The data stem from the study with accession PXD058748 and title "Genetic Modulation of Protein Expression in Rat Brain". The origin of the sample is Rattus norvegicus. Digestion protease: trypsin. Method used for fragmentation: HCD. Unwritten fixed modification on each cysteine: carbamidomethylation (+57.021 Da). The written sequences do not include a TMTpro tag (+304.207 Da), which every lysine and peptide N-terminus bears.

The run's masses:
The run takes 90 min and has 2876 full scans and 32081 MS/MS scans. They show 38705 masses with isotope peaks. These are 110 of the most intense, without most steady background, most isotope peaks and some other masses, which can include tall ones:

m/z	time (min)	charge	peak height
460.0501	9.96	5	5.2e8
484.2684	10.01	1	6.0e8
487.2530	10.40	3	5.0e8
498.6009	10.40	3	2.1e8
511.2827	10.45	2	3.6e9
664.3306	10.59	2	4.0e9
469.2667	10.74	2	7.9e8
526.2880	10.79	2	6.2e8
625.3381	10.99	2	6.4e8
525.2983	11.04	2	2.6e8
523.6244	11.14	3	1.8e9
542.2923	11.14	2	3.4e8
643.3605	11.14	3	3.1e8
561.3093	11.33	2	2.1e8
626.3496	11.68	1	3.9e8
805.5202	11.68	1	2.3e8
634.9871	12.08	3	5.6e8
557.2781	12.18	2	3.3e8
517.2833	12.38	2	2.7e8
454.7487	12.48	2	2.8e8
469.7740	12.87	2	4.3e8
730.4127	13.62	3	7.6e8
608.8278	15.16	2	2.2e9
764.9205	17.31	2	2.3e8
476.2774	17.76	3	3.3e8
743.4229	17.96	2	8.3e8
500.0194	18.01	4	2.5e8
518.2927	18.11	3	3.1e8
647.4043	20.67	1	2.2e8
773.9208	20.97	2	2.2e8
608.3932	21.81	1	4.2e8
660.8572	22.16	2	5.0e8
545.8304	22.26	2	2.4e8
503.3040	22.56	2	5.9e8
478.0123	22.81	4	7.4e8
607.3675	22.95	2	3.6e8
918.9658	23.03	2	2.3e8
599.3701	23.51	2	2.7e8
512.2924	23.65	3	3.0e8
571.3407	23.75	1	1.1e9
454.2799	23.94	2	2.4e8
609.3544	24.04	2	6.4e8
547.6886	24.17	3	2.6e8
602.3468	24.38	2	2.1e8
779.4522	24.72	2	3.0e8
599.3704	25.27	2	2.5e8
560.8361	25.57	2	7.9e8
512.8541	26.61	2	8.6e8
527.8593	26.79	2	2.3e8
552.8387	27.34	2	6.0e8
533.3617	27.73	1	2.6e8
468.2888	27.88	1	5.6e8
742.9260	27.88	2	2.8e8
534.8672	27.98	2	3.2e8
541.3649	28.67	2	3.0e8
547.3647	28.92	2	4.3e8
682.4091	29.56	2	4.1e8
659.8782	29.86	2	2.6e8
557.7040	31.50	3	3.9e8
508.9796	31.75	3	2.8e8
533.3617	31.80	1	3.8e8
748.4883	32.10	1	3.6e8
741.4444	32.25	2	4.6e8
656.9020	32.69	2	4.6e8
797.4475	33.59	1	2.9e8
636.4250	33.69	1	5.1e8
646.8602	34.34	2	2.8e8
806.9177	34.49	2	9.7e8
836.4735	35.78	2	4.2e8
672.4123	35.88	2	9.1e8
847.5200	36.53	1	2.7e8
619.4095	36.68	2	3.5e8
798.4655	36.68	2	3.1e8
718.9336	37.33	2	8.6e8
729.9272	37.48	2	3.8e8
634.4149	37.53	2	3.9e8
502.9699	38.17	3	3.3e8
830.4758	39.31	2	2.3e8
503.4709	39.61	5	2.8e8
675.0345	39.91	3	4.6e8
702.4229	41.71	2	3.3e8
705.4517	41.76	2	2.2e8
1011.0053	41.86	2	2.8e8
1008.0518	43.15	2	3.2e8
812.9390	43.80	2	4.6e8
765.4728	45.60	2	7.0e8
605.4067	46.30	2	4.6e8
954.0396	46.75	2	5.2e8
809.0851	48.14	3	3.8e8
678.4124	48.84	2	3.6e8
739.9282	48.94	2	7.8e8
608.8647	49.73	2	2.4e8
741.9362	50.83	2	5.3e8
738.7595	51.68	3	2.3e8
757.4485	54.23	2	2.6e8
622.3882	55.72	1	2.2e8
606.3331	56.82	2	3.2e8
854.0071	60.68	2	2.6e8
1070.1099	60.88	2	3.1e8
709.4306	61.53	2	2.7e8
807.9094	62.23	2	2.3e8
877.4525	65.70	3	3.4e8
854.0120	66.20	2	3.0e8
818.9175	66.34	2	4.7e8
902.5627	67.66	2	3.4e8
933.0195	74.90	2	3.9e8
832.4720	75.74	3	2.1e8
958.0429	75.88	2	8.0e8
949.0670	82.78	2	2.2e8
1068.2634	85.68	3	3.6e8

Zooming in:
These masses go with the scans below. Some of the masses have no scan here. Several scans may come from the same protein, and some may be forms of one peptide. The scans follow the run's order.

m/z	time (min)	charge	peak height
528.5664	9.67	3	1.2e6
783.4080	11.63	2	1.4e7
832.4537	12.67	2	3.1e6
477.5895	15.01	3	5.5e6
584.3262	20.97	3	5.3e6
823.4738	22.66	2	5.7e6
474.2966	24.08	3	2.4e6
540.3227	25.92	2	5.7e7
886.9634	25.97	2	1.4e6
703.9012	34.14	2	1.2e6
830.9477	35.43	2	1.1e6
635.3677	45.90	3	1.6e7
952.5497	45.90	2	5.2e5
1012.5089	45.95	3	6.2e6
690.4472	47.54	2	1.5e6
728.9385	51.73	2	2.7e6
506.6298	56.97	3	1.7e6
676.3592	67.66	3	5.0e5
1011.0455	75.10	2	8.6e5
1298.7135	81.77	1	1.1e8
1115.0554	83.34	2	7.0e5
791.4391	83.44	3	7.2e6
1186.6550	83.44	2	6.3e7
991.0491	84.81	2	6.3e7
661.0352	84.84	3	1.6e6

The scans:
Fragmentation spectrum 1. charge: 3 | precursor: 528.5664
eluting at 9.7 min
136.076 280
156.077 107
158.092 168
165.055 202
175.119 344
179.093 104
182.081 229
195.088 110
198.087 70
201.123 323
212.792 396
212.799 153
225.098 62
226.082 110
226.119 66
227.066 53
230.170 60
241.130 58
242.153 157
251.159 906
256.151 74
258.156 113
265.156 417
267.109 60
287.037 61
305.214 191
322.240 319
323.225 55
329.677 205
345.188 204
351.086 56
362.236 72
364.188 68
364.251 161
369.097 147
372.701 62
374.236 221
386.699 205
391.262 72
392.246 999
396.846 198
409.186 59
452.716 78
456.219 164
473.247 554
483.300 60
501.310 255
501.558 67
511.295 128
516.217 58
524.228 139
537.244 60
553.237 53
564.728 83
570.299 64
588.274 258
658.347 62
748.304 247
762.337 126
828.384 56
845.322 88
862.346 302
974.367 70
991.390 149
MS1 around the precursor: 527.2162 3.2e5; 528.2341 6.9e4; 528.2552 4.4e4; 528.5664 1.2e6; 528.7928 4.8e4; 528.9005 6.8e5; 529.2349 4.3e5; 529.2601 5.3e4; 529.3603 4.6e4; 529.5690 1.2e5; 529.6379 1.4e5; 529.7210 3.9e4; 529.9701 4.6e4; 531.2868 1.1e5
Explained peaks: 158.092 = y1-NH3 | 175.119 = y1 | 256.151 = b2-H2O 2+ | 258.156 = y2-CH4SO | 265.156 = b2 2+ | 305.214 = cleaved tag | 329.677 = b3 2+ | 345.188 = y3-CH4SO | 364.251 = a1 | 386.699 = b4 2+ | 392.246 = b1 | 409.186 = y3 | 473.247 = y4-CH4SO | 501.310 = a2 | 511.295 = b2-H2O | 524.228 = b6 2+ | 537.244 = y4 | 588.274 = y5-CH4SO | 658.347 = b3 | 748.304 = y6-CH4SO | 862.346 = y7-CH4SO | 991.390 = y8-CH4SO
Peptide: SHENCDQSM(ox)R
Match confidence: 0.99
Alternatives: none found

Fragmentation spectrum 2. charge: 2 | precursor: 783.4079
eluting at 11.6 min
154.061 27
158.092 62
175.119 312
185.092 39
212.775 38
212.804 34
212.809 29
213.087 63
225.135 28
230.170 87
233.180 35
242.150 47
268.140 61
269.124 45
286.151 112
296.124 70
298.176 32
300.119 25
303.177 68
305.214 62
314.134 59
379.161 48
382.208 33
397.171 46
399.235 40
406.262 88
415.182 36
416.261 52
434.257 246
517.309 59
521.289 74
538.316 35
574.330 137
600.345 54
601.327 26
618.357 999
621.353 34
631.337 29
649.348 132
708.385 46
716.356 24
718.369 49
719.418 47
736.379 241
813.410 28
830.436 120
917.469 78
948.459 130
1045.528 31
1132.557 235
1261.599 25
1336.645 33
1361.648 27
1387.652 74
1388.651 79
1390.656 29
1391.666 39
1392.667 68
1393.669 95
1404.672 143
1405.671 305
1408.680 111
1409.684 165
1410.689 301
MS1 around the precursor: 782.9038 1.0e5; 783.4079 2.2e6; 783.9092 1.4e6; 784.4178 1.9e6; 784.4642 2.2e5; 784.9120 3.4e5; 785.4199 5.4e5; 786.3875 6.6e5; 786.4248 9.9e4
Explained peaks: 158.092 = y1-NH3 | 175.119 = y1 | 185.092 = int(SP) | 213.087 = int(PD) | 242.150 = int(IQ) | 286.151 = y2-NH3 | 296.124 = int(PDT-H2O) | 300.119 = int(SPD) | 303.177 = y2 | 305.214 = cleaved tag | 314.134 = int(PDT) | 399.235 = y3-NH3 | 406.262 = a1 | 415.182 = int(PDTT) | 416.261 = y3 | 434.257 = b1 | 517.309 = y4 | 521.289 = b2 | 600.345 = y5-H2O | 601.327 = y5-NH3 | 618.357 = y5 | 621.353 = a3 | 631.337 = b3-H2O | 649.348 = b3 | 708.385 = a4 | 716.356 = y6-NH3 | 718.369 = b4-H2O | 736.379 = b4 | 813.410 = y7-NH3 | 830.436 = y7 | 917.469 = y8 | 948.459 = b6 | 1045.528 = y9 | 1132.557 = y10
Peptide: ESQSPDTTIQR
Match confidence: 0.99
Alternatives: none found

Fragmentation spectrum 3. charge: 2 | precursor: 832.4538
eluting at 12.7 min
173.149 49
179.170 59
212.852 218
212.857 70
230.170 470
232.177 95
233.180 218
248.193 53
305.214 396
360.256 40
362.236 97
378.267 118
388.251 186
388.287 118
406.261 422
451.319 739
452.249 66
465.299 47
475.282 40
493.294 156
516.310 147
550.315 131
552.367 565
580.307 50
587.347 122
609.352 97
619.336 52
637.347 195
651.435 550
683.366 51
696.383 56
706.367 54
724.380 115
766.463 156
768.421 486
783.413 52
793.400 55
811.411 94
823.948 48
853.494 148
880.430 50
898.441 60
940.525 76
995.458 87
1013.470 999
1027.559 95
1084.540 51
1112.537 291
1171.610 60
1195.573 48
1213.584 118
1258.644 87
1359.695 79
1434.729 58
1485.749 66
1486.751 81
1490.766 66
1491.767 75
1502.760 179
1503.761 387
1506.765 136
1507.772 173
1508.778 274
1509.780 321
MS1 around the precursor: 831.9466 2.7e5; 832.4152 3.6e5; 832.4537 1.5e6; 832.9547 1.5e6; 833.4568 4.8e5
Explained peaks: 305.214 = cleaved tag | 378.267 = a1 | 406.261 = b1 | 451.319 = y1 | 465.299 = a2 | 475.282 = b2-H2O | 493.294 = b2 | 550.315 = b3 | 552.367 = y2 | 609.352 = a4 | 619.336 = b4-H2O | 637.347 = b4 | 651.435 = y3 | 696.383 = a5 | 706.367 = b5-H2O | 724.380 = b5 | 766.463 = y4 | 783.413 = a6 | 793.400 = b6-H2O | 811.411 = b6 | 853.494 = y5 | 880.430 = b7-H2O | 898.441 = b7 | 940.525 = y6 | 995.458 = b8-H2O | 1013.470 = b8 | 1027.559 = y7 | 1084.540 = a9 | 1112.537 = b9 | 1171.610 = y9 | 1195.573 = b10-H2O | 1213.584 = b10 | 1258.644 = y10
Peptide: TSGSSSSDVTK
Match confidence: 0.99
Alternatives: none found

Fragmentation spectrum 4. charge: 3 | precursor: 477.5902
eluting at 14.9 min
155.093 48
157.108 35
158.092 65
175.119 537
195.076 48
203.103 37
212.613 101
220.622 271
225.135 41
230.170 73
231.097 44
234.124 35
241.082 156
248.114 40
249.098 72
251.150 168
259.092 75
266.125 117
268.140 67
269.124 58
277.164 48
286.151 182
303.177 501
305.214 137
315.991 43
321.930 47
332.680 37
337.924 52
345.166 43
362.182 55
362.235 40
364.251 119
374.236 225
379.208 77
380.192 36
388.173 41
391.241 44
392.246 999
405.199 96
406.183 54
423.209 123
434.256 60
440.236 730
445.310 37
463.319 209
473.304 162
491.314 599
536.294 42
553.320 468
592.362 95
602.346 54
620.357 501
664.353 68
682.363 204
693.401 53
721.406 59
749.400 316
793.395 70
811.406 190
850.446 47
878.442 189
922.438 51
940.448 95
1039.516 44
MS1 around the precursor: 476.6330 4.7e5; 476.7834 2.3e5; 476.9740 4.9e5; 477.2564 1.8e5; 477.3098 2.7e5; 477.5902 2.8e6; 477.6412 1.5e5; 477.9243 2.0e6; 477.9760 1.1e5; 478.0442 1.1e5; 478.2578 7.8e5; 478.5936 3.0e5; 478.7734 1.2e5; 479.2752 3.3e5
Explained peaks: 157.108 = y1-H2O | 158.092 = y1-NH3 | 175.119 = y1 | 220.622 = y3 2+ | 231.097 = int(EE-CO) | 241.082 = int(EE-H2O) | 251.150 = int(LH) | 259.092 = int(EE) | 266.125 = int(HQ) | 277.164 = y4 2+ | 286.151 = y2-NH3 | 303.177 = y2 | 305.214 = cleaved tag | 332.680 = y5-H2O 2+ | 362.182 = int(ELH-H2O) | 364.251 = a1 | 379.208 = int(LHQ) | 380.192 = int(ELH) | 392.246 = b1 | 423.209 = y3-NH3 | 440.236 = y3 | 463.319 = a2 | 473.304 = b2-H2O | 491.314 = b2 | 536.294 = y4-NH3 | 553.320 = y4 | 592.362 = a3 | 602.346 = b3-H2O | 620.357 = b3 | 664.353 = y5-H2O | 682.363 = y5 | 721.406 = a4 | 749.400 = b4 | 793.395 = y6-H2O | 811.406 = y6 | 850.446 = a5 | 878.442 = b5 | 922.438 = y7-H2O | 940.448 = y7 | 1039.516 = y8
Peptide: SVEEELHQR
Match confidence: 0.99
Alternatives: none found

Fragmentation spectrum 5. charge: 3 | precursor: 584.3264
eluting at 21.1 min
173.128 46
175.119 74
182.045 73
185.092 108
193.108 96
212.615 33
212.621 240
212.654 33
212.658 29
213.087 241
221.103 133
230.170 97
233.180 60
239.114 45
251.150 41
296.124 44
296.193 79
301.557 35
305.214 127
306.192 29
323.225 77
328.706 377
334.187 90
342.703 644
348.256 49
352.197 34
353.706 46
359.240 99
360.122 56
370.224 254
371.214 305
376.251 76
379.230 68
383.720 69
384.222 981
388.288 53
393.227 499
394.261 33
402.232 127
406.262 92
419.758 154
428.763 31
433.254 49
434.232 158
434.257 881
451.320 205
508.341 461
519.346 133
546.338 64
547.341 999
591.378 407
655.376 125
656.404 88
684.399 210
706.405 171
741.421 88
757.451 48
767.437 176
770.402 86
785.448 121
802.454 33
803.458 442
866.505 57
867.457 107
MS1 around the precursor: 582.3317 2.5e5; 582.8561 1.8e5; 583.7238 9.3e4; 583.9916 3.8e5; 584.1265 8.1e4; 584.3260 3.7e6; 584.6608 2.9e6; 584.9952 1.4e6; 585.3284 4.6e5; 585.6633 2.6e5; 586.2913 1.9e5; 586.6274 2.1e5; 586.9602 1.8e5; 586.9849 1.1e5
Explained peaks: 185.092 = int(PD-CO) | 213.087 = int(PD) | 221.103 = int(HT-H2O) | 239.114 = int(HT) | 251.150 = int(IH) | 305.214 = cleaved tag | 334.187 = int(IHT-H2O) | 342.703 = b3 2+ | 352.197 = int(IHT) | 360.122 = int(PDM(ox)) | 384.222 = b4-H2O 2+ | 393.227 = b4 2+ | 402.232 = y5-CH4SO 2+ | 406.262 = a1 | 434.232 = y5 2+ | 434.257 = b1 | 451.320 = y1 | 508.341 = y2 | 519.346 = a2 | 547.341 = b2 | 591.378 = y3-CH4SO | 655.376 = y3 | 656.404 = a3 | 684.399 = b3 | 706.405 = y4-CH4SO | 757.451 = a4 | 767.437 = b4-H2O | 770.402 = y4 | 785.448 = b4 | 803.458 = y5-CH4SO | 866.505 = b5-H2O | 867.457 = y5
Peptide: EIHTVPDM(ox)GK
Match confidence: 0.99
Alternatives: none found

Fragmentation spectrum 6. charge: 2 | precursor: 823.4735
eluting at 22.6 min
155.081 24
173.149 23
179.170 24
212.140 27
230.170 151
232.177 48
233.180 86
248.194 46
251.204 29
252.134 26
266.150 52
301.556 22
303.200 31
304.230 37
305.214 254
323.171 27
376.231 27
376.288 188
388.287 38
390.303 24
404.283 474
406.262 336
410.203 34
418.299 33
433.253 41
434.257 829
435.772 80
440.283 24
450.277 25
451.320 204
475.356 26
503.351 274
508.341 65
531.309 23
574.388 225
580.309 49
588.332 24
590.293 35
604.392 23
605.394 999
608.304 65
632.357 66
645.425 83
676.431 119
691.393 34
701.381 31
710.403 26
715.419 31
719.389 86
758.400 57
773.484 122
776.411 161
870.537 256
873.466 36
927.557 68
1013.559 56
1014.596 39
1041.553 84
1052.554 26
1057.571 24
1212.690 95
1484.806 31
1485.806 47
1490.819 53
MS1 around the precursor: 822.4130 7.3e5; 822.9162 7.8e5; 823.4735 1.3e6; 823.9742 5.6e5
Explained peaks: 155.081 = int(GP) | 252.134 = int(GPP) | 266.150 = int(PPA) | 305.214 = cleaved tag | 323.171 = int(GPPA) | 406.262 = a1 | 434.257 = b1 | 435.772 = y6 2+ | 451.320 = y1 | 508.341 = y2 | 531.309 = b2 | 605.394 = y3 | 632.357 = b3 | 676.431 = y4 | 691.393 = a4 | 701.381 = b4-H2O | 719.389 = b4 | 758.400 = b5-H2O | 773.484 = y5 | 776.411 = b5 | 870.537 = y6 | 873.466 = b6 | 927.557 = y7 | 1013.559 = a8 | 1014.596 = y8 | 1041.553 = b8 | 1212.690 = y10
Peptide: EPTSGPPAPGK
Match confidence: 0.99
Alternatives: none found

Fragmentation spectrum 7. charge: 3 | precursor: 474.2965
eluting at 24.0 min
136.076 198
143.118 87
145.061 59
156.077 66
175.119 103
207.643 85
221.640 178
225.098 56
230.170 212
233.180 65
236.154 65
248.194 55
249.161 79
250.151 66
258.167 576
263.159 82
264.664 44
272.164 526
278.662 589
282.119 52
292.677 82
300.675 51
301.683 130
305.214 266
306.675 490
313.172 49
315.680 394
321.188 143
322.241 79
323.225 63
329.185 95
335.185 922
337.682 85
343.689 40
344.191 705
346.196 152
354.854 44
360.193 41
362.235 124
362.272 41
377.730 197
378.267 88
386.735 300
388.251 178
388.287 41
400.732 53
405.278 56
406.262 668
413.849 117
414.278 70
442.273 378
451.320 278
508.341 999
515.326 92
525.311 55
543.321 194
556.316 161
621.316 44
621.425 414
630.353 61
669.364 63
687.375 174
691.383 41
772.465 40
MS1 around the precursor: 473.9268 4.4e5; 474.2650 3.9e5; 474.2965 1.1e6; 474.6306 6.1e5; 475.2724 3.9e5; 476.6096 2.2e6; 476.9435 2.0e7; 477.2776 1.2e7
Explained peaks: 145.061 = int(SG) | 225.098 = int(HS) | 263.159 = b2-H2O 2+ | 272.164 = b2 2+ | 282.119 = int(HSG) | 305.214 = cleaved tag | 306.675 = b3-H2O 2+ | 315.680 = b3 2+ | 335.185 = b4-H2O 2+ | 344.191 = b4 2+ | 378.267 = a1 | 400.732 = b5 2+ | 406.262 = b1 | 451.320 = y1 | 508.341 = y2 | 515.326 = a2 | 525.311 = b2-H2O | 543.321 = b2 | 621.425 = y3 | 630.353 = b3 | 669.364 = b4-H2O | 687.375 = b4
Peptide: THSGILGK
Match confidence: 0.99
Alternatives: none found

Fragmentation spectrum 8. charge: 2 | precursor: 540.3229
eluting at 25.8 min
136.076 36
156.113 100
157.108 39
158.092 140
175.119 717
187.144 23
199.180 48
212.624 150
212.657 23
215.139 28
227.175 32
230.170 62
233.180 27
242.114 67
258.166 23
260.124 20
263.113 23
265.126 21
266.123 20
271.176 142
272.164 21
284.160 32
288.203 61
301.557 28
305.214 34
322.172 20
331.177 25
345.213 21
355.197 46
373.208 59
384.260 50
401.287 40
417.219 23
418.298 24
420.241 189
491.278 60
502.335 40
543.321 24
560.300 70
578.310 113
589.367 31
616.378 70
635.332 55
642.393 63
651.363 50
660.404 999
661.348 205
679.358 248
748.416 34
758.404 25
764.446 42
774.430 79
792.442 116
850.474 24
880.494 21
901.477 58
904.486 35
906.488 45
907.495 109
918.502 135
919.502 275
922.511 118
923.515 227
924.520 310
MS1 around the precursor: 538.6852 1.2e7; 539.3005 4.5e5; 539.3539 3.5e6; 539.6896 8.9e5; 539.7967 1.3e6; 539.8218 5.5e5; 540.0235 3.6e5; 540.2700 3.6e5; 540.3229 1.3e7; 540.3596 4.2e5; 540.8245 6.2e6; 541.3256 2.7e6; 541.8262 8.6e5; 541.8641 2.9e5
Explained peaks: 157.108 = y1-H2O | 158.092 = y1-NH3 | 175.119 = y1 | 187.144 = int(TL-CO) | 199.180 = int(LI-CO) | 215.139 = int(TL) | 227.175 = int(LI) | 242.114 = int(AST-H2O) | 260.124 = int(AST) | 271.176 = y2-NH3 | 288.203 = y2 | 305.214 = cleaved tag | 373.208 = int(ASTL) | 384.260 = y3-NH3 | 401.287 = y3 | 420.241 = b1 | 491.278 = b2 | 502.335 = y4 | 560.300 = b3-H2O | 578.310 = b3 | 589.367 = y5 | 642.393 = y6-H2O | 651.363 = a4 | 660.404 = y6 | 661.348 = b4-H2O | 679.358 = b4 | 764.446 = a5 | 774.430 = b5-H2O | 792.442 = b5
Peptide: DASTLIR
Match confidence: 0.99
Alternatives: none found

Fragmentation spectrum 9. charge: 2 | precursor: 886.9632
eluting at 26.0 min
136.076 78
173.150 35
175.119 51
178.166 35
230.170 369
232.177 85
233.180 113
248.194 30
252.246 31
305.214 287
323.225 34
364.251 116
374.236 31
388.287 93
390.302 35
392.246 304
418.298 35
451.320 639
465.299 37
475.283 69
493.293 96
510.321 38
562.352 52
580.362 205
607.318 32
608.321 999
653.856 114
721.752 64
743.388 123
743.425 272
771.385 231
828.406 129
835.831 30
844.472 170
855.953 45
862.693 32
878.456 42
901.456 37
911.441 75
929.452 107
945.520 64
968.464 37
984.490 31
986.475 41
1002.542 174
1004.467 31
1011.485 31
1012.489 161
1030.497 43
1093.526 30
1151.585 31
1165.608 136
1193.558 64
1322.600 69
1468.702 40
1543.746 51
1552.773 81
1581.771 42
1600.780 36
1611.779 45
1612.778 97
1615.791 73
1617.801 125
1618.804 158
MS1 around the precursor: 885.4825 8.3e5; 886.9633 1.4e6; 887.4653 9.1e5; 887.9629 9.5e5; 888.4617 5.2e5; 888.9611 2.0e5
Explained peaks: 136.076 = immonium Y | 305.214 = cleaved tag | 364.251 = a1 | 392.246 = b1 | 451.320 = y1 | 465.299 = a2 | 475.283 = b2-H2O | 493.293 = b2 | 562.352 = y2-H2O | 580.362 = y2 | 608.321 = b3 | 743.388 = a4 | 743.425 = y3 | 771.385 = b4 | 828.406 = b5 | 844.472 = y4 | 878.456 = precursor-NH3 2+ | 901.456 = a6 | 911.441 = b6-H2O | 929.452 = b6 | 945.520 = y5 | 1002.542 = y6 | 1012.489 = b7-H2O | 1030.497 = b7 | 1165.608 = y7 | 1193.558 = b8 | 1322.600 = b9
Peptide: STDYGTTYEK
Match confidence: 0.99
Alternatives: none found

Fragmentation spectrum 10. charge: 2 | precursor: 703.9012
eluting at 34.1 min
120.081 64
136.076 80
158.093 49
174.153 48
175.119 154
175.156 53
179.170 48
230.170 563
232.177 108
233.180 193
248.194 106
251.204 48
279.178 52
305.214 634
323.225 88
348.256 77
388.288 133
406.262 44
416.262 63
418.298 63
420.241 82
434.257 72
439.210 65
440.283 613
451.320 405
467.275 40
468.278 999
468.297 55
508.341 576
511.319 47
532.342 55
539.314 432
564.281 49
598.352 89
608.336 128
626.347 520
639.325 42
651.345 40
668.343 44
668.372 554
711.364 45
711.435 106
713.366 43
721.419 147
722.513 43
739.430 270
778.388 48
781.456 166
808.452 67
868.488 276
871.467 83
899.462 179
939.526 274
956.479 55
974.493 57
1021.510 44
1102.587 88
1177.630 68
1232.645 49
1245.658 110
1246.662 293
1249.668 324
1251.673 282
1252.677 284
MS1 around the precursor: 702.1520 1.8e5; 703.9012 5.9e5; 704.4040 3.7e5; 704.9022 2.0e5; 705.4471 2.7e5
Explained peaks: 136.076 = immonium Y | 305.214 = cleaved tag | 440.283 = a1 | 451.320 = y1 | 468.278 = b1 | 508.341 = y2 | 511.319 = a2 | 539.314 = b2 | 598.352 = a3 | 608.336 = b3-H2O | 626.347 = b3 | 651.345 = y3-NH3 | 668.372 = y3 | 711.435 = a4 | 721.419 = b4-H2O | 739.430 = b4 | 781.456 = y4 | 868.488 = y5 | 871.467 = a5 | 899.462 = b5 | 939.526 = y6 | 956.479 = b6
Peptide: YASLCGK
Match confidence: 0.99
Alternatives: none found

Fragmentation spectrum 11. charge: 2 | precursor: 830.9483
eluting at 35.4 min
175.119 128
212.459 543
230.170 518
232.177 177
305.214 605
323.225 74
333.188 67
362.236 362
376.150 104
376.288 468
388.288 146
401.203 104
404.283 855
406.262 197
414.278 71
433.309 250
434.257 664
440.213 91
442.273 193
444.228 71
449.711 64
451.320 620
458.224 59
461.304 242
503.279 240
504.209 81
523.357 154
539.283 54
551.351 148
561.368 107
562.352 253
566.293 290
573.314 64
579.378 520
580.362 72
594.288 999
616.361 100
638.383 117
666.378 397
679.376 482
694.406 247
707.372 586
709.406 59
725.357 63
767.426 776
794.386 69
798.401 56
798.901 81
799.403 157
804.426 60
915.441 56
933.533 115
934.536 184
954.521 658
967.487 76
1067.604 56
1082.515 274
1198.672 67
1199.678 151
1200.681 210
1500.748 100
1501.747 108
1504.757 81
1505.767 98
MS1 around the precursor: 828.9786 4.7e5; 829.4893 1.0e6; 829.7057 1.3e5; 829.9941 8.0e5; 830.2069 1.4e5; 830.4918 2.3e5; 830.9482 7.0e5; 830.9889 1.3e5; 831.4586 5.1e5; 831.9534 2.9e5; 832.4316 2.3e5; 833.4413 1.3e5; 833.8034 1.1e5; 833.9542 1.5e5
Explained peaks: 305.214 = cleaved tag | 376.150 = int(PYD) | 406.262 = a1 | 433.309 = y1-H2O | 434.257 = b1 | 451.320 = y1 | 504.209 = int(PYDQ) | 561.368 = y2-H2O | 562.352 = y2-NH3 | 566.293 = a2 | 579.378 = y2 | 594.288 = b2 | 679.376 = a3 | 694.406 = y3 | 707.372 = b3 | 804.426 = b4 | 954.521 = y5 | 967.487 = b5 | 1067.604 = y6 | 1082.515 = b6
Peptide: ECLPYDQK
Match confidence: 0.99
Alternatives: none found

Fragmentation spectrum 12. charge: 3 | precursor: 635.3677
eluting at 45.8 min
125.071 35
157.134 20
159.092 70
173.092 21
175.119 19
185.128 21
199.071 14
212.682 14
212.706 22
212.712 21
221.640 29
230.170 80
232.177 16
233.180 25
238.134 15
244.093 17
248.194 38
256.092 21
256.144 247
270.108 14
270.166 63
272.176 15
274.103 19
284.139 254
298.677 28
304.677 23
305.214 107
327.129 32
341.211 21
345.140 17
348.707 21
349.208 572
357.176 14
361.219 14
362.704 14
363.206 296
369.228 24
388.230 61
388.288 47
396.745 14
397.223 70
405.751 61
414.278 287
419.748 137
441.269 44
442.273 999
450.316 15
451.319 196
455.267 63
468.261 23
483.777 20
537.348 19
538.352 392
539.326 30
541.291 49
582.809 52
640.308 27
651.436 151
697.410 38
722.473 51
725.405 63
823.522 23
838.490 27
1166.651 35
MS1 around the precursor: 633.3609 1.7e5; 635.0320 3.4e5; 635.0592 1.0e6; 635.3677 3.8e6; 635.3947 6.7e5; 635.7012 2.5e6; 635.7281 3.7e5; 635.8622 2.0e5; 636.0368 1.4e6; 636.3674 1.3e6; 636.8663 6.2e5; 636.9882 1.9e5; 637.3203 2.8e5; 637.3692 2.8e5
Explained peaks: 157.134 = int(IA-CO) | 159.092 = immonium W | 173.092 = int(TA) | 185.128 = int(IA) | 221.640 = b1 2+ | 244.093 = int(AGD) | 256.092 = int(GDT-H2O) | 256.144 = int(PW-CO) | 270.166 = b2 2+ | 274.103 = int(GDT) | 284.139 = int(PW) | 305.214 = cleaved tag | 345.140 = int(AGDT) | 357.176 = int(IAGD) | 363.206 = b3 2+ | 397.223 = int(PWI) | 414.278 = a1 | 419.748 = b4 2+ | 442.273 = b1 | 451.319 = y1 | 455.267 = b5 2+ | 468.261 = int(PWIA) | 483.777 = b6 2+ | 538.352 = y2 | 539.326 = b2 | 541.291 = b7 2+ | 582.809 = b8-H2O 2+ | 640.308 = int(PWIAGD) | 651.436 = y3 | 697.410 = a3 | 722.473 = y4 | 725.405 = b3 | 823.522 = y5 | 838.490 = b4
Peptide: HPWIAGDTALSK
Match confidence: 0.99
Alternatives: none found

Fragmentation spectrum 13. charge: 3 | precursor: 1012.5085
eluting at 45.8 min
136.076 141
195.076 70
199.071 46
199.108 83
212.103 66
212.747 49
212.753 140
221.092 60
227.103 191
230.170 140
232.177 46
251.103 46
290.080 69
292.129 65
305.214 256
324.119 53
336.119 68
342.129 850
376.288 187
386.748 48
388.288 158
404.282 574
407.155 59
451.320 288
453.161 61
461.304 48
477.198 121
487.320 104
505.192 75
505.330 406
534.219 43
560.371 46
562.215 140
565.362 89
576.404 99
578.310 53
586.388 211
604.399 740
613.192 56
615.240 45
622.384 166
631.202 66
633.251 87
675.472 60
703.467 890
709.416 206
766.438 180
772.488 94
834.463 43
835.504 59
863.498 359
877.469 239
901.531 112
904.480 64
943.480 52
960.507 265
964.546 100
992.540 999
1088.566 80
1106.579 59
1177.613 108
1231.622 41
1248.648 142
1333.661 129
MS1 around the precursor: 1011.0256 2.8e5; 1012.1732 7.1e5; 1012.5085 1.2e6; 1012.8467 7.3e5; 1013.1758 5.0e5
Explained peaks: 136.076 = immonium Y | 199.108 = int(EP-CO) | 221.092 = int(YG) | 227.103 = int(EP) | 290.080 = int(CE) | 292.129 = int(YGA) | 305.214 = cleaved tag | 324.119 = int(PED-H2O) | 336.119 = int(DYG) | 342.129 = int(PED) | 376.288 = a1 | 404.282 = b1 | 407.155 = int(DYGA) | 451.320 = y1 | 487.320 = b2-H2O | 505.192 = int(PEDY) | 505.330 = b2 | 562.215 = int(PEDYG) | 565.362 = y2 | 576.404 = a3 | 586.388 = b3-H2O | 604.399 = b3 | 622.384 = y3 | 633.251 = int(PEDYGA) | 675.472 = a4 | 703.467 = b4 | 709.416 = y4 | 766.438 = y5 | 835.504 = a5 | 863.498 = b5 | 877.469 = y6-NH3 | 964.546 = a6 | 992.540 = b6 | 1106.579 = y8-CH4SO | 1177.613 = y9-CH4SO | 1248.648 = y10-CH4SO | 1333.661 = b9
Peptide: VTVVCEPEDYGAVAAEM(ox)QGSGNK
Match confidence: 0.90
Alternatives: none found

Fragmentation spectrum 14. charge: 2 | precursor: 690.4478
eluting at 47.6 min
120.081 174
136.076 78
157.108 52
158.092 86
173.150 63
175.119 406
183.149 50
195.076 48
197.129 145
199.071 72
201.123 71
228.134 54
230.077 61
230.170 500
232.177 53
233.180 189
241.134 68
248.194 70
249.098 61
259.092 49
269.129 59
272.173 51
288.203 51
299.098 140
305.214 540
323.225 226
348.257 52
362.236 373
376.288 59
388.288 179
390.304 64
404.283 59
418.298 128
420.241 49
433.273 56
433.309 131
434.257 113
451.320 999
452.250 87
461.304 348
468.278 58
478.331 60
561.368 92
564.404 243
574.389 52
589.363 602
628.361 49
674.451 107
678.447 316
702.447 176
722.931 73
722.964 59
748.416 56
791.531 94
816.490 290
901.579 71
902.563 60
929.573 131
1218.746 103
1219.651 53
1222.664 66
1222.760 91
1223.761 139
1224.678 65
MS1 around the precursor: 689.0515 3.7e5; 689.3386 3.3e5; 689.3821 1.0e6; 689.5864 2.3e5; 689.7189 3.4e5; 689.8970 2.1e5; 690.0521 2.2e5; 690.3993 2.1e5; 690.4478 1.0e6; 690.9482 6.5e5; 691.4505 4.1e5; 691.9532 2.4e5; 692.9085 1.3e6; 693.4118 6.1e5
Explained peaks: 228.134 = int(VQ) | 305.214 = cleaved tag | 362.236 = b1 | 433.309 = a2 | 451.320 = y1 | 461.304 = b2 | 561.368 = a3 | 564.404 = y2 | 589.363 = b3 | 674.451 = a4 | 678.447 = y3 | 702.447 = b4 | 791.531 = y4 | 816.490 = b5 | 901.579 = a6 | 902.563 = y5-NH3 | 929.573 = b6
Peptide: GVQINIK
Match confidence: 0.98
Alternatives: none found

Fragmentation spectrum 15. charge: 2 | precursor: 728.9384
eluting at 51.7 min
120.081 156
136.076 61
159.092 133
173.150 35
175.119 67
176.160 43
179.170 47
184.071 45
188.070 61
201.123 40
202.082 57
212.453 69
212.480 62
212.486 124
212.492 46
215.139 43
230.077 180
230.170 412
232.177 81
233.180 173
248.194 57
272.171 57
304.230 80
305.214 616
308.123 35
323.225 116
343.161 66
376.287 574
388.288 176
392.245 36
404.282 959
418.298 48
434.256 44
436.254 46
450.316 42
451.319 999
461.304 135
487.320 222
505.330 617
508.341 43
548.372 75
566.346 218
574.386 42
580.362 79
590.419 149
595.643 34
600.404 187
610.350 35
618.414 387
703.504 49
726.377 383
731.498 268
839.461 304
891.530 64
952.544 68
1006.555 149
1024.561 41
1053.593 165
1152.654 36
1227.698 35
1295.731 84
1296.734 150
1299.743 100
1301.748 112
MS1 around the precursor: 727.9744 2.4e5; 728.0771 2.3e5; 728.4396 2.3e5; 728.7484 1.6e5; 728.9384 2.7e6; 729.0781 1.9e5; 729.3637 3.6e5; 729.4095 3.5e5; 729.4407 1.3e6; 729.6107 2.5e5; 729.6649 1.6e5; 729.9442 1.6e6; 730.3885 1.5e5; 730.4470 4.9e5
Explained peaks: 215.139 = int(TI) | 305.214 = cleaved tag | 376.287 = a1 | 404.282 = b1 | 451.319 = y1 | 487.320 = b2-H2O | 505.330 = b2 | 566.346 = y2 | 590.419 = a3 | 600.404 = b3-H2O | 618.414 = b3 | 703.504 = a4 | 726.377 = y3 | 731.498 = b4 | 839.461 = y4 | 891.530 = b5 | 952.544 = y5 | 1006.555 = b6 | 1053.593 = y6
Peptide: VTILCDK
Match confidence: 0.99
Alternatives: none found

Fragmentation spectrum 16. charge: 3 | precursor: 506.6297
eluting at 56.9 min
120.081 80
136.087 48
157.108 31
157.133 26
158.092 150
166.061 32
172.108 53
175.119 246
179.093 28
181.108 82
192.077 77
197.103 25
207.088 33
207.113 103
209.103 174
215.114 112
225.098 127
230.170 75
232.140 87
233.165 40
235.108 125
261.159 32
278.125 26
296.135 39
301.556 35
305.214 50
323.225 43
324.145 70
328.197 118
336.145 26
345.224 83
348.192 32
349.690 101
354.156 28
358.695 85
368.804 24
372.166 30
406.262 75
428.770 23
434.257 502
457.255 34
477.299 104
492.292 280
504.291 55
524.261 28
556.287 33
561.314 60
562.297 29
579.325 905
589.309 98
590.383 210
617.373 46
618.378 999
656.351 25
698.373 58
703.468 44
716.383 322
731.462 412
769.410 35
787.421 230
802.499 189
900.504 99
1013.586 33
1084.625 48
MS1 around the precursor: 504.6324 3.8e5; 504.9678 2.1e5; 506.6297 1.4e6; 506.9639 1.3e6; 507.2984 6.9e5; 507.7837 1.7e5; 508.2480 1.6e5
Explained peaks: 120.081 = immonium F | 157.108 = y1-H2O | 158.092 = y1-NH3 | 175.119 = y1 | 181.108 = int(AH-CO) | 197.103 = int(HS-CO) | 207.088 = int(HS-H2O) | 207.113 = int(SF-CO) | 209.103 = int(AH) | 215.114 = y2-NH3 | 225.098 = int(HS) | 232.140 = y2 | 233.165 = int(FL-CO) | 235.108 = int(SF) | 261.159 = int(FL) | 278.125 = int(AHS-H2O) | 296.135 = int(AHS) | 305.214 = cleaved tag | 328.197 = y3-NH3 | 345.224 = y3 | 348.192 = int(SFL) | 349.690 = y6-H2O 2+ | 354.156 = int(HSF-H2O) | 358.695 = y6 2+ | 372.166 = int(HSF) | 406.262 = a1 | 434.257 = b1 | 477.299 = a2 | 492.292 = y4 | 561.314 = y5-H2O | 562.297 = y5-NH3 | 579.325 = y5 | 590.383 = a3 | 618.378 = b3 | 698.373 = y6-H2O | 703.468 = a4 | 716.383 = y6 | 731.462 = b4 | 769.410 = y7-H2O | 787.421 = y7 | 802.499 = b5 | 900.504 = y8 | 1013.586 = y9 | 1084.625 = y10
Peptide: EALLAHSFLGR
Match confidence: 0.99
Alternatives: none found

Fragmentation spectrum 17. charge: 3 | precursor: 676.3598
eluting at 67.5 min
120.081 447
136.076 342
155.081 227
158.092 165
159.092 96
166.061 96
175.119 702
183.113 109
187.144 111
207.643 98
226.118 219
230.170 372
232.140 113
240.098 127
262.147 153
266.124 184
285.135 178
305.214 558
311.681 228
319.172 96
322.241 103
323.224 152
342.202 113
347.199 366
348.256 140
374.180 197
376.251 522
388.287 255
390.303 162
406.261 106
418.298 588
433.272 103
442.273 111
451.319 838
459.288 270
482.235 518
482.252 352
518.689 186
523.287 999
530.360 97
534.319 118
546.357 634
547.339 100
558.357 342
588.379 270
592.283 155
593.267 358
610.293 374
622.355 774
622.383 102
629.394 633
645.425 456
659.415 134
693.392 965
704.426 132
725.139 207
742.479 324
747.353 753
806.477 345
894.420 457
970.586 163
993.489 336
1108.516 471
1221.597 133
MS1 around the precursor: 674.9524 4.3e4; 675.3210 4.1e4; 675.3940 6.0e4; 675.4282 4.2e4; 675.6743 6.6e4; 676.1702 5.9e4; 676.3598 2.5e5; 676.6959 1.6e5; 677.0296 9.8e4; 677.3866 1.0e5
Explained peaks: 120.081 = immonium F | 136.076 = immonium Y | 158.092 = y1-NH3 | 175.119 = y1 | 232.140 = y2 | 266.124 = int(HQ) | 285.135 = int(FH) | 305.214 = cleaved tag | 319.172 = y3 | 342.202 = int(LID) | 348.256 = a1 | 374.180 = y6 2+ | 376.251 = b1 | 459.288 = b2-CH4SO | 482.235 = y4 | 523.287 = b2 | 558.357 = b3-CH4SO | 592.283 = y5-H2O | 593.267 = y5-NH3 | 610.293 = y5 | 622.355 = b3 | 629.394 = b4-CH4SO | 693.392 = b4 | 742.479 = b5-CH4SO | 747.353 = y6 | 806.477 = b5 | 894.420 = y7 | 970.586 = b7-CH4SO | 993.489 = y8 | 1108.516 = y9 | 1221.597 = y10
Peptide: AM(ox)VALIDVFHQYSGR
Match confidence: 0.99
Alternatives: none found

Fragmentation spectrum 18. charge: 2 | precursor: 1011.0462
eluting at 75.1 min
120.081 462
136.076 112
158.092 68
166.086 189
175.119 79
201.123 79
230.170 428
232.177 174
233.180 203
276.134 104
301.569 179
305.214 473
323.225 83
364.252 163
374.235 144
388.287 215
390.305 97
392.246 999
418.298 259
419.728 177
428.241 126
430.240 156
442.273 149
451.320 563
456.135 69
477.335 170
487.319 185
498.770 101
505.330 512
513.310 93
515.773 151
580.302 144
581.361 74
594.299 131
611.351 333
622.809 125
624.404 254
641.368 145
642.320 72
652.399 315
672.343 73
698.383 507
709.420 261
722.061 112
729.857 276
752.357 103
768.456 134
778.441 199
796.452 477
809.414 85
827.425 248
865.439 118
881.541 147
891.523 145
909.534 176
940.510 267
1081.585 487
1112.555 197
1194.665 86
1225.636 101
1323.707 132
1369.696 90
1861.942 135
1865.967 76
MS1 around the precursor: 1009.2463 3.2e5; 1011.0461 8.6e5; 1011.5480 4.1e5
Explained peaks: 120.081 = immonium F | 201.123 = int(SI) | 305.214 = cleaved tag | 364.252 = a1 | 392.246 = b1 | 451.320 = y1 | 477.335 = a2 | 487.319 = b2-H2O | 505.330 = b2 | 611.351 = y2 | 624.404 = a3 | 652.399 = b3 | 698.383 = y3 | 709.420 = b4 | 768.456 = a5 | 778.441 = b5-H2O | 796.452 = b5 | 809.414 = y4-H2O | 827.425 = y4 | 881.541 = a6 | 891.523 = b6-H2O | 909.534 = b6 | 940.510 = y5 | 1081.585 = b8 | 1112.555 = y7 | 1194.665 = b9 | 1225.636 = y8 | 1323.707 = b10 | 1369.696 = y10
Peptide: SLFGSIGDIESCK
Match confidence: 0.99
Alternatives: none found

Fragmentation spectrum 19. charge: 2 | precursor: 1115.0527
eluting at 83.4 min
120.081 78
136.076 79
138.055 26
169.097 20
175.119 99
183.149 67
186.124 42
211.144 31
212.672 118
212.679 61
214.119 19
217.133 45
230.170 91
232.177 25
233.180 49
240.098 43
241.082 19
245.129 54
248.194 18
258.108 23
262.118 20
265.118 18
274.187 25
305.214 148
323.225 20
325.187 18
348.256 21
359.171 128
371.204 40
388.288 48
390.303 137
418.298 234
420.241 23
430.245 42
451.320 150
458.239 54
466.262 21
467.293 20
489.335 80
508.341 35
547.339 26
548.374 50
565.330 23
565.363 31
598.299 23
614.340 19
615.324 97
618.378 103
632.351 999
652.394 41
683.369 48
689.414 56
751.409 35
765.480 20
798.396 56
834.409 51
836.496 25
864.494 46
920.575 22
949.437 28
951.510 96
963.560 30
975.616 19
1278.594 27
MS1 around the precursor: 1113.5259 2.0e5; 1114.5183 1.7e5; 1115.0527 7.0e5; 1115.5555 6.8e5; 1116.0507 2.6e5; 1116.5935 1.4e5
Explained peaks: 120.081 = immonium F | 175.119 = y1 | 186.124 = int(NV-CO) | 214.119 = int(NV) | 217.133 = int(PF-CO) | 245.129 = int(PF) | 262.118 = int(FN) | 274.187 = y2 | 305.214 = cleaved tag | 359.171 = int(PFN) | 371.204 = y3-NH3 | 390.303 = a1 | 418.298 = b1 | 458.239 = int(PFNV) | 489.335 = b2 | 615.324 = y5-NH3 | 618.378 = b3 | 632.351 = y5 | 689.414 = b4 | 834.409 = y7 | 949.437 = y8 | 951.510 = b6 | 1278.594 = y11
Peptide: LAEAFDITDDSDPFNVR
Match confidence: 0.99
Alternatives: none found

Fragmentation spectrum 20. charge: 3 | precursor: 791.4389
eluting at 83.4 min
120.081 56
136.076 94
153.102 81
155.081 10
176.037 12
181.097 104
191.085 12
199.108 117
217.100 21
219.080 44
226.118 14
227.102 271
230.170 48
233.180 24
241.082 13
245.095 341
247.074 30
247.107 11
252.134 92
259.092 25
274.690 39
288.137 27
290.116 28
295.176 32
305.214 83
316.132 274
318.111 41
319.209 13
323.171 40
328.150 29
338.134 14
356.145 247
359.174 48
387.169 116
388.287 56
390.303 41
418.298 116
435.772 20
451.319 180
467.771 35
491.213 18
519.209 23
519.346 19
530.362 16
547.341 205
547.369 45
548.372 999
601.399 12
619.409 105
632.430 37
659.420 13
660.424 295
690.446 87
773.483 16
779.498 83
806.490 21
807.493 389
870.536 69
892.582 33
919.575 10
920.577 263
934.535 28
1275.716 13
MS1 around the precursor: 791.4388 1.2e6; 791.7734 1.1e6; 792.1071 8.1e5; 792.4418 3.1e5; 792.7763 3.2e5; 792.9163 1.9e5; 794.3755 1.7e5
Explained peaks: 120.081 = immonium F | 136.076 = immonium Y | 191.085 = int(M(ox)A-CO) | 199.108 = int(PE-CO) | 217.100 = int(PM(ox)-CO) | 219.080 = int(M(ox)A) | 227.102 = int(PE) | 241.082 = int(EE-H2O) | 245.095 = int(PM(ox)) | 259.092 = int(EE) | 274.690 = y2 2+ | 290.116 = int(M(ox)AA) | 305.214 = cleaved tag | 316.132 = int(PM(ox)A) | 338.134 = int(PEE-H2O) | 356.145 = int(PEE) | 387.169 = int(PM(ox)AA) | 390.303 = a1 | 418.298 = b1 | 435.772 = y6-CH4SO 2+ | 451.319 = y1 | 467.771 = y6 2+ | 519.209 = int(PEEY) | 519.346 = a2 | 530.362 = y2-H2O | 547.341 = b2 | 548.372 = y2 | 601.399 = y3-H2O | 619.409 = y3 | 632.430 = a3 | 660.424 = b3 | 690.446 = y4 | 773.483 = y5-CH4SO | 779.498 = a4 | 807.493 = b4 | 870.536 = y6-CH4SO | 892.582 = a5 | 920.577 = b5 | 934.535 = y6 | 1275.716 = b8
Peptide: LELFLPEEYPM(ox)AAPK
Match confidence: 0.99
Alternatives: none found

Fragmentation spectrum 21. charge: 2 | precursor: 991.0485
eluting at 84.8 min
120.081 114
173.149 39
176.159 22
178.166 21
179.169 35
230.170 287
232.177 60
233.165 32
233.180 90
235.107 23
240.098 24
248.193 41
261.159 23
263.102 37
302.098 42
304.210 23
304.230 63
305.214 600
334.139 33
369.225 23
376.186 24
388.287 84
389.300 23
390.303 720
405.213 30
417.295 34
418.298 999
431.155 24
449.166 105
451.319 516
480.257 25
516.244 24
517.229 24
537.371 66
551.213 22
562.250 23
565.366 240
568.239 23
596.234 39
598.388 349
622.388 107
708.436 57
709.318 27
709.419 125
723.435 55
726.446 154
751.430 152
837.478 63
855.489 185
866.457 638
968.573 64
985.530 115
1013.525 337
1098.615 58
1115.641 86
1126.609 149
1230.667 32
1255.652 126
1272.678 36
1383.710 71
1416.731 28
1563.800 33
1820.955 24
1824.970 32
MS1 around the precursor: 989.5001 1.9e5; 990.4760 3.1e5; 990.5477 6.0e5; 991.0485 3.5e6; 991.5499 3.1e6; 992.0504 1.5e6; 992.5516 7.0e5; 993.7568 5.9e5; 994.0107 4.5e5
Explained peaks: 120.081 = immonium F | 233.165 = int(FI-CO) | 235.107 = int(DF-CO) | 261.159 = int(FI) | 263.102 = int(DF) | 302.098 = int(GED) | 305.214 = cleaved tag | 334.139 = int(FGE) | 376.186 = int(DFI) | 390.303 = a1 | 418.298 = b1 | 449.166 = int(FGED) | 451.319 = y1 | 537.371 = a2 | 565.366 = b2 | 598.388 = y2 | 622.388 = b3 | 708.436 = y3-H2O | 709.419 = y3-NH3 | 723.435 = a4 | 726.446 = y3 | 751.430 = b4 | 837.478 = y4-H2O | 855.489 = y4 | 866.457 = b5 | 968.573 = y5 | 985.530 = a6 | 1013.525 = b6 | 1098.615 = y6-NH3 | 1115.641 = y6 | 1126.609 = b7 | 1230.667 = y7 | 1255.652 = b8 | 1383.710 = b9 | 1416.731 = y9 | 1563.800 = y10
Peptide: IFGEDFIEQFK
Match confidence: 0.99
Alternatives: none found

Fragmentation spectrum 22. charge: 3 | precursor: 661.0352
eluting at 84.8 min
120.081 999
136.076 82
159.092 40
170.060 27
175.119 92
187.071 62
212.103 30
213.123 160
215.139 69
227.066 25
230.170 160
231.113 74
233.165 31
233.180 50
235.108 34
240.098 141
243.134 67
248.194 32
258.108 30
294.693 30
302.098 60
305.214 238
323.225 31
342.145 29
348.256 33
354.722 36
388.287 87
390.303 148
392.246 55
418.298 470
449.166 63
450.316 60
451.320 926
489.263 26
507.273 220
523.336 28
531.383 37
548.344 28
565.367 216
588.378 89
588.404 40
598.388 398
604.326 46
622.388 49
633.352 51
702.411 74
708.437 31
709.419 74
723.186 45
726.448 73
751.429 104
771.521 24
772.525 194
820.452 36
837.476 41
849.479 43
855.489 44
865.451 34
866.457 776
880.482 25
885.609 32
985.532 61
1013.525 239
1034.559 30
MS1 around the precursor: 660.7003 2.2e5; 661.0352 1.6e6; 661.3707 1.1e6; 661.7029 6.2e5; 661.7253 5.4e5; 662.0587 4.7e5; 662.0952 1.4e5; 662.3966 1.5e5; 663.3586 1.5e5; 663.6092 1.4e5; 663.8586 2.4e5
Same neutral mass as scan 21, in a different charge state and at about the same time. Recurring here: scan 21's b3, b4, b5, b6, y1, y2, y3 and y4.
Explained peaks: 120.081 = immonium F | 187.071 = int(GE) | 215.139 = int(IE-CO) | 240.098 = int(EQ-H2O) | 243.134 = int(IE) | 258.108 = int(EQ) | 302.098 = int(GED) | 305.214 = cleaved tag | 390.303 = a1 | 418.298 = b1 | 449.166 = int(FGED) | 451.320 = y1 | 565.367 = b2 | 598.388 = y2 | 622.388 = b3 | 708.437 = y3-H2O | 709.419 = y3-NH3 | 726.448 = y3 | 751.429 = b4 | 837.476 = y4-H2O | 855.489 = y4 | 866.457 = b5 | 985.532 = a6 | 1013.525 = b6
Peptide: IFGEDFIEQFK
Match confidence: 0.99
Alternatives: none found

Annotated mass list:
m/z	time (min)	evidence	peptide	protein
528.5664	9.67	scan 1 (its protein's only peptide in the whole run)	SHENCDQSM(ox)R	Stk3 (rests on one peptide)
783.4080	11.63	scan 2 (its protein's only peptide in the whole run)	ESQSPDTTIQR	Tnpo1 (rests on one peptide)
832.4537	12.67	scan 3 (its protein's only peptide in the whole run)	TSGSSSSDVTK	Specc1 (rests on one peptide)
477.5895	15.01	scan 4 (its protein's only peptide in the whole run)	SVEEELHQR	Map4k3 (rests on one peptide)
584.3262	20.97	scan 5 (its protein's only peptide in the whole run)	EIHTVPDM(ox)GK	Ptpa (rests on one peptide)
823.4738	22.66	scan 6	EPTSGPPAPGK	Cep170b
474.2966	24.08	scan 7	THSGILGK	Mycbp2
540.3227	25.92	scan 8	DASTLIR	Camk1d
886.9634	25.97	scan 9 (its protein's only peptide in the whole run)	STDYGTTYEK	Sorcs1 (rests on one peptide)
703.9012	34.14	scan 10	YASLCGK	Mtor
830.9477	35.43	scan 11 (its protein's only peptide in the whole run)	ECLPYDQK	Similar to nuclear receptor coactivator 7 (Predicted), isoform CRA_b (A6JUS2) (rests on one peptide)
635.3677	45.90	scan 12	HPWIAGDTALSK	Camk1d
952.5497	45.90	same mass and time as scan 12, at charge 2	HPWIAGDTALSK	Camk1d
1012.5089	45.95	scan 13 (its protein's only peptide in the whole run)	VTVVCEPEDYGAVAAEM(ox)QGSGNK	Atic (rests on one peptide)
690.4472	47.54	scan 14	GVQINIK	Mertk
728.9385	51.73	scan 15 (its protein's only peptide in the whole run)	VTILCDK	Pabpn1 (rests on one peptide)
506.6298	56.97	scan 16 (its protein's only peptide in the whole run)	EALLAHSFLGR	Tmem143 (rests on one peptide)
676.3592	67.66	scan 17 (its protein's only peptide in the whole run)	AM(ox)VALIDVFHQYSGR	S100b (rests on one peptide)
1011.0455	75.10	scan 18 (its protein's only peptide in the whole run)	SLFGSIGDIESCK	Elavl3 (rests on one peptide)
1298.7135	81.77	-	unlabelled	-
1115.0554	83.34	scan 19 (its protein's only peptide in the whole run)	LAEAFDITDDSDPFNVR	Nfx1 (rests on one peptide)
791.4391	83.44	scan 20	LELFLPEEYPM(ox)AAPK	Ube2n
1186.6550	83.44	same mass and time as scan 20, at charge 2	LELFLPEEYPM(ox)AAPK	Ube2n
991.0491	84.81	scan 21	IFGEDFIEQFK	Hspa12a
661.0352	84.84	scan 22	IFGEDFIEQFK	Hspa12a

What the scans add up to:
- Scans 8 and 12: 2 peptides of calcium/calmodulin-dependent protein kinase (Camk1d, A6JLY7). These scans cover residues 120-126 and 276-287 of its 385 residues.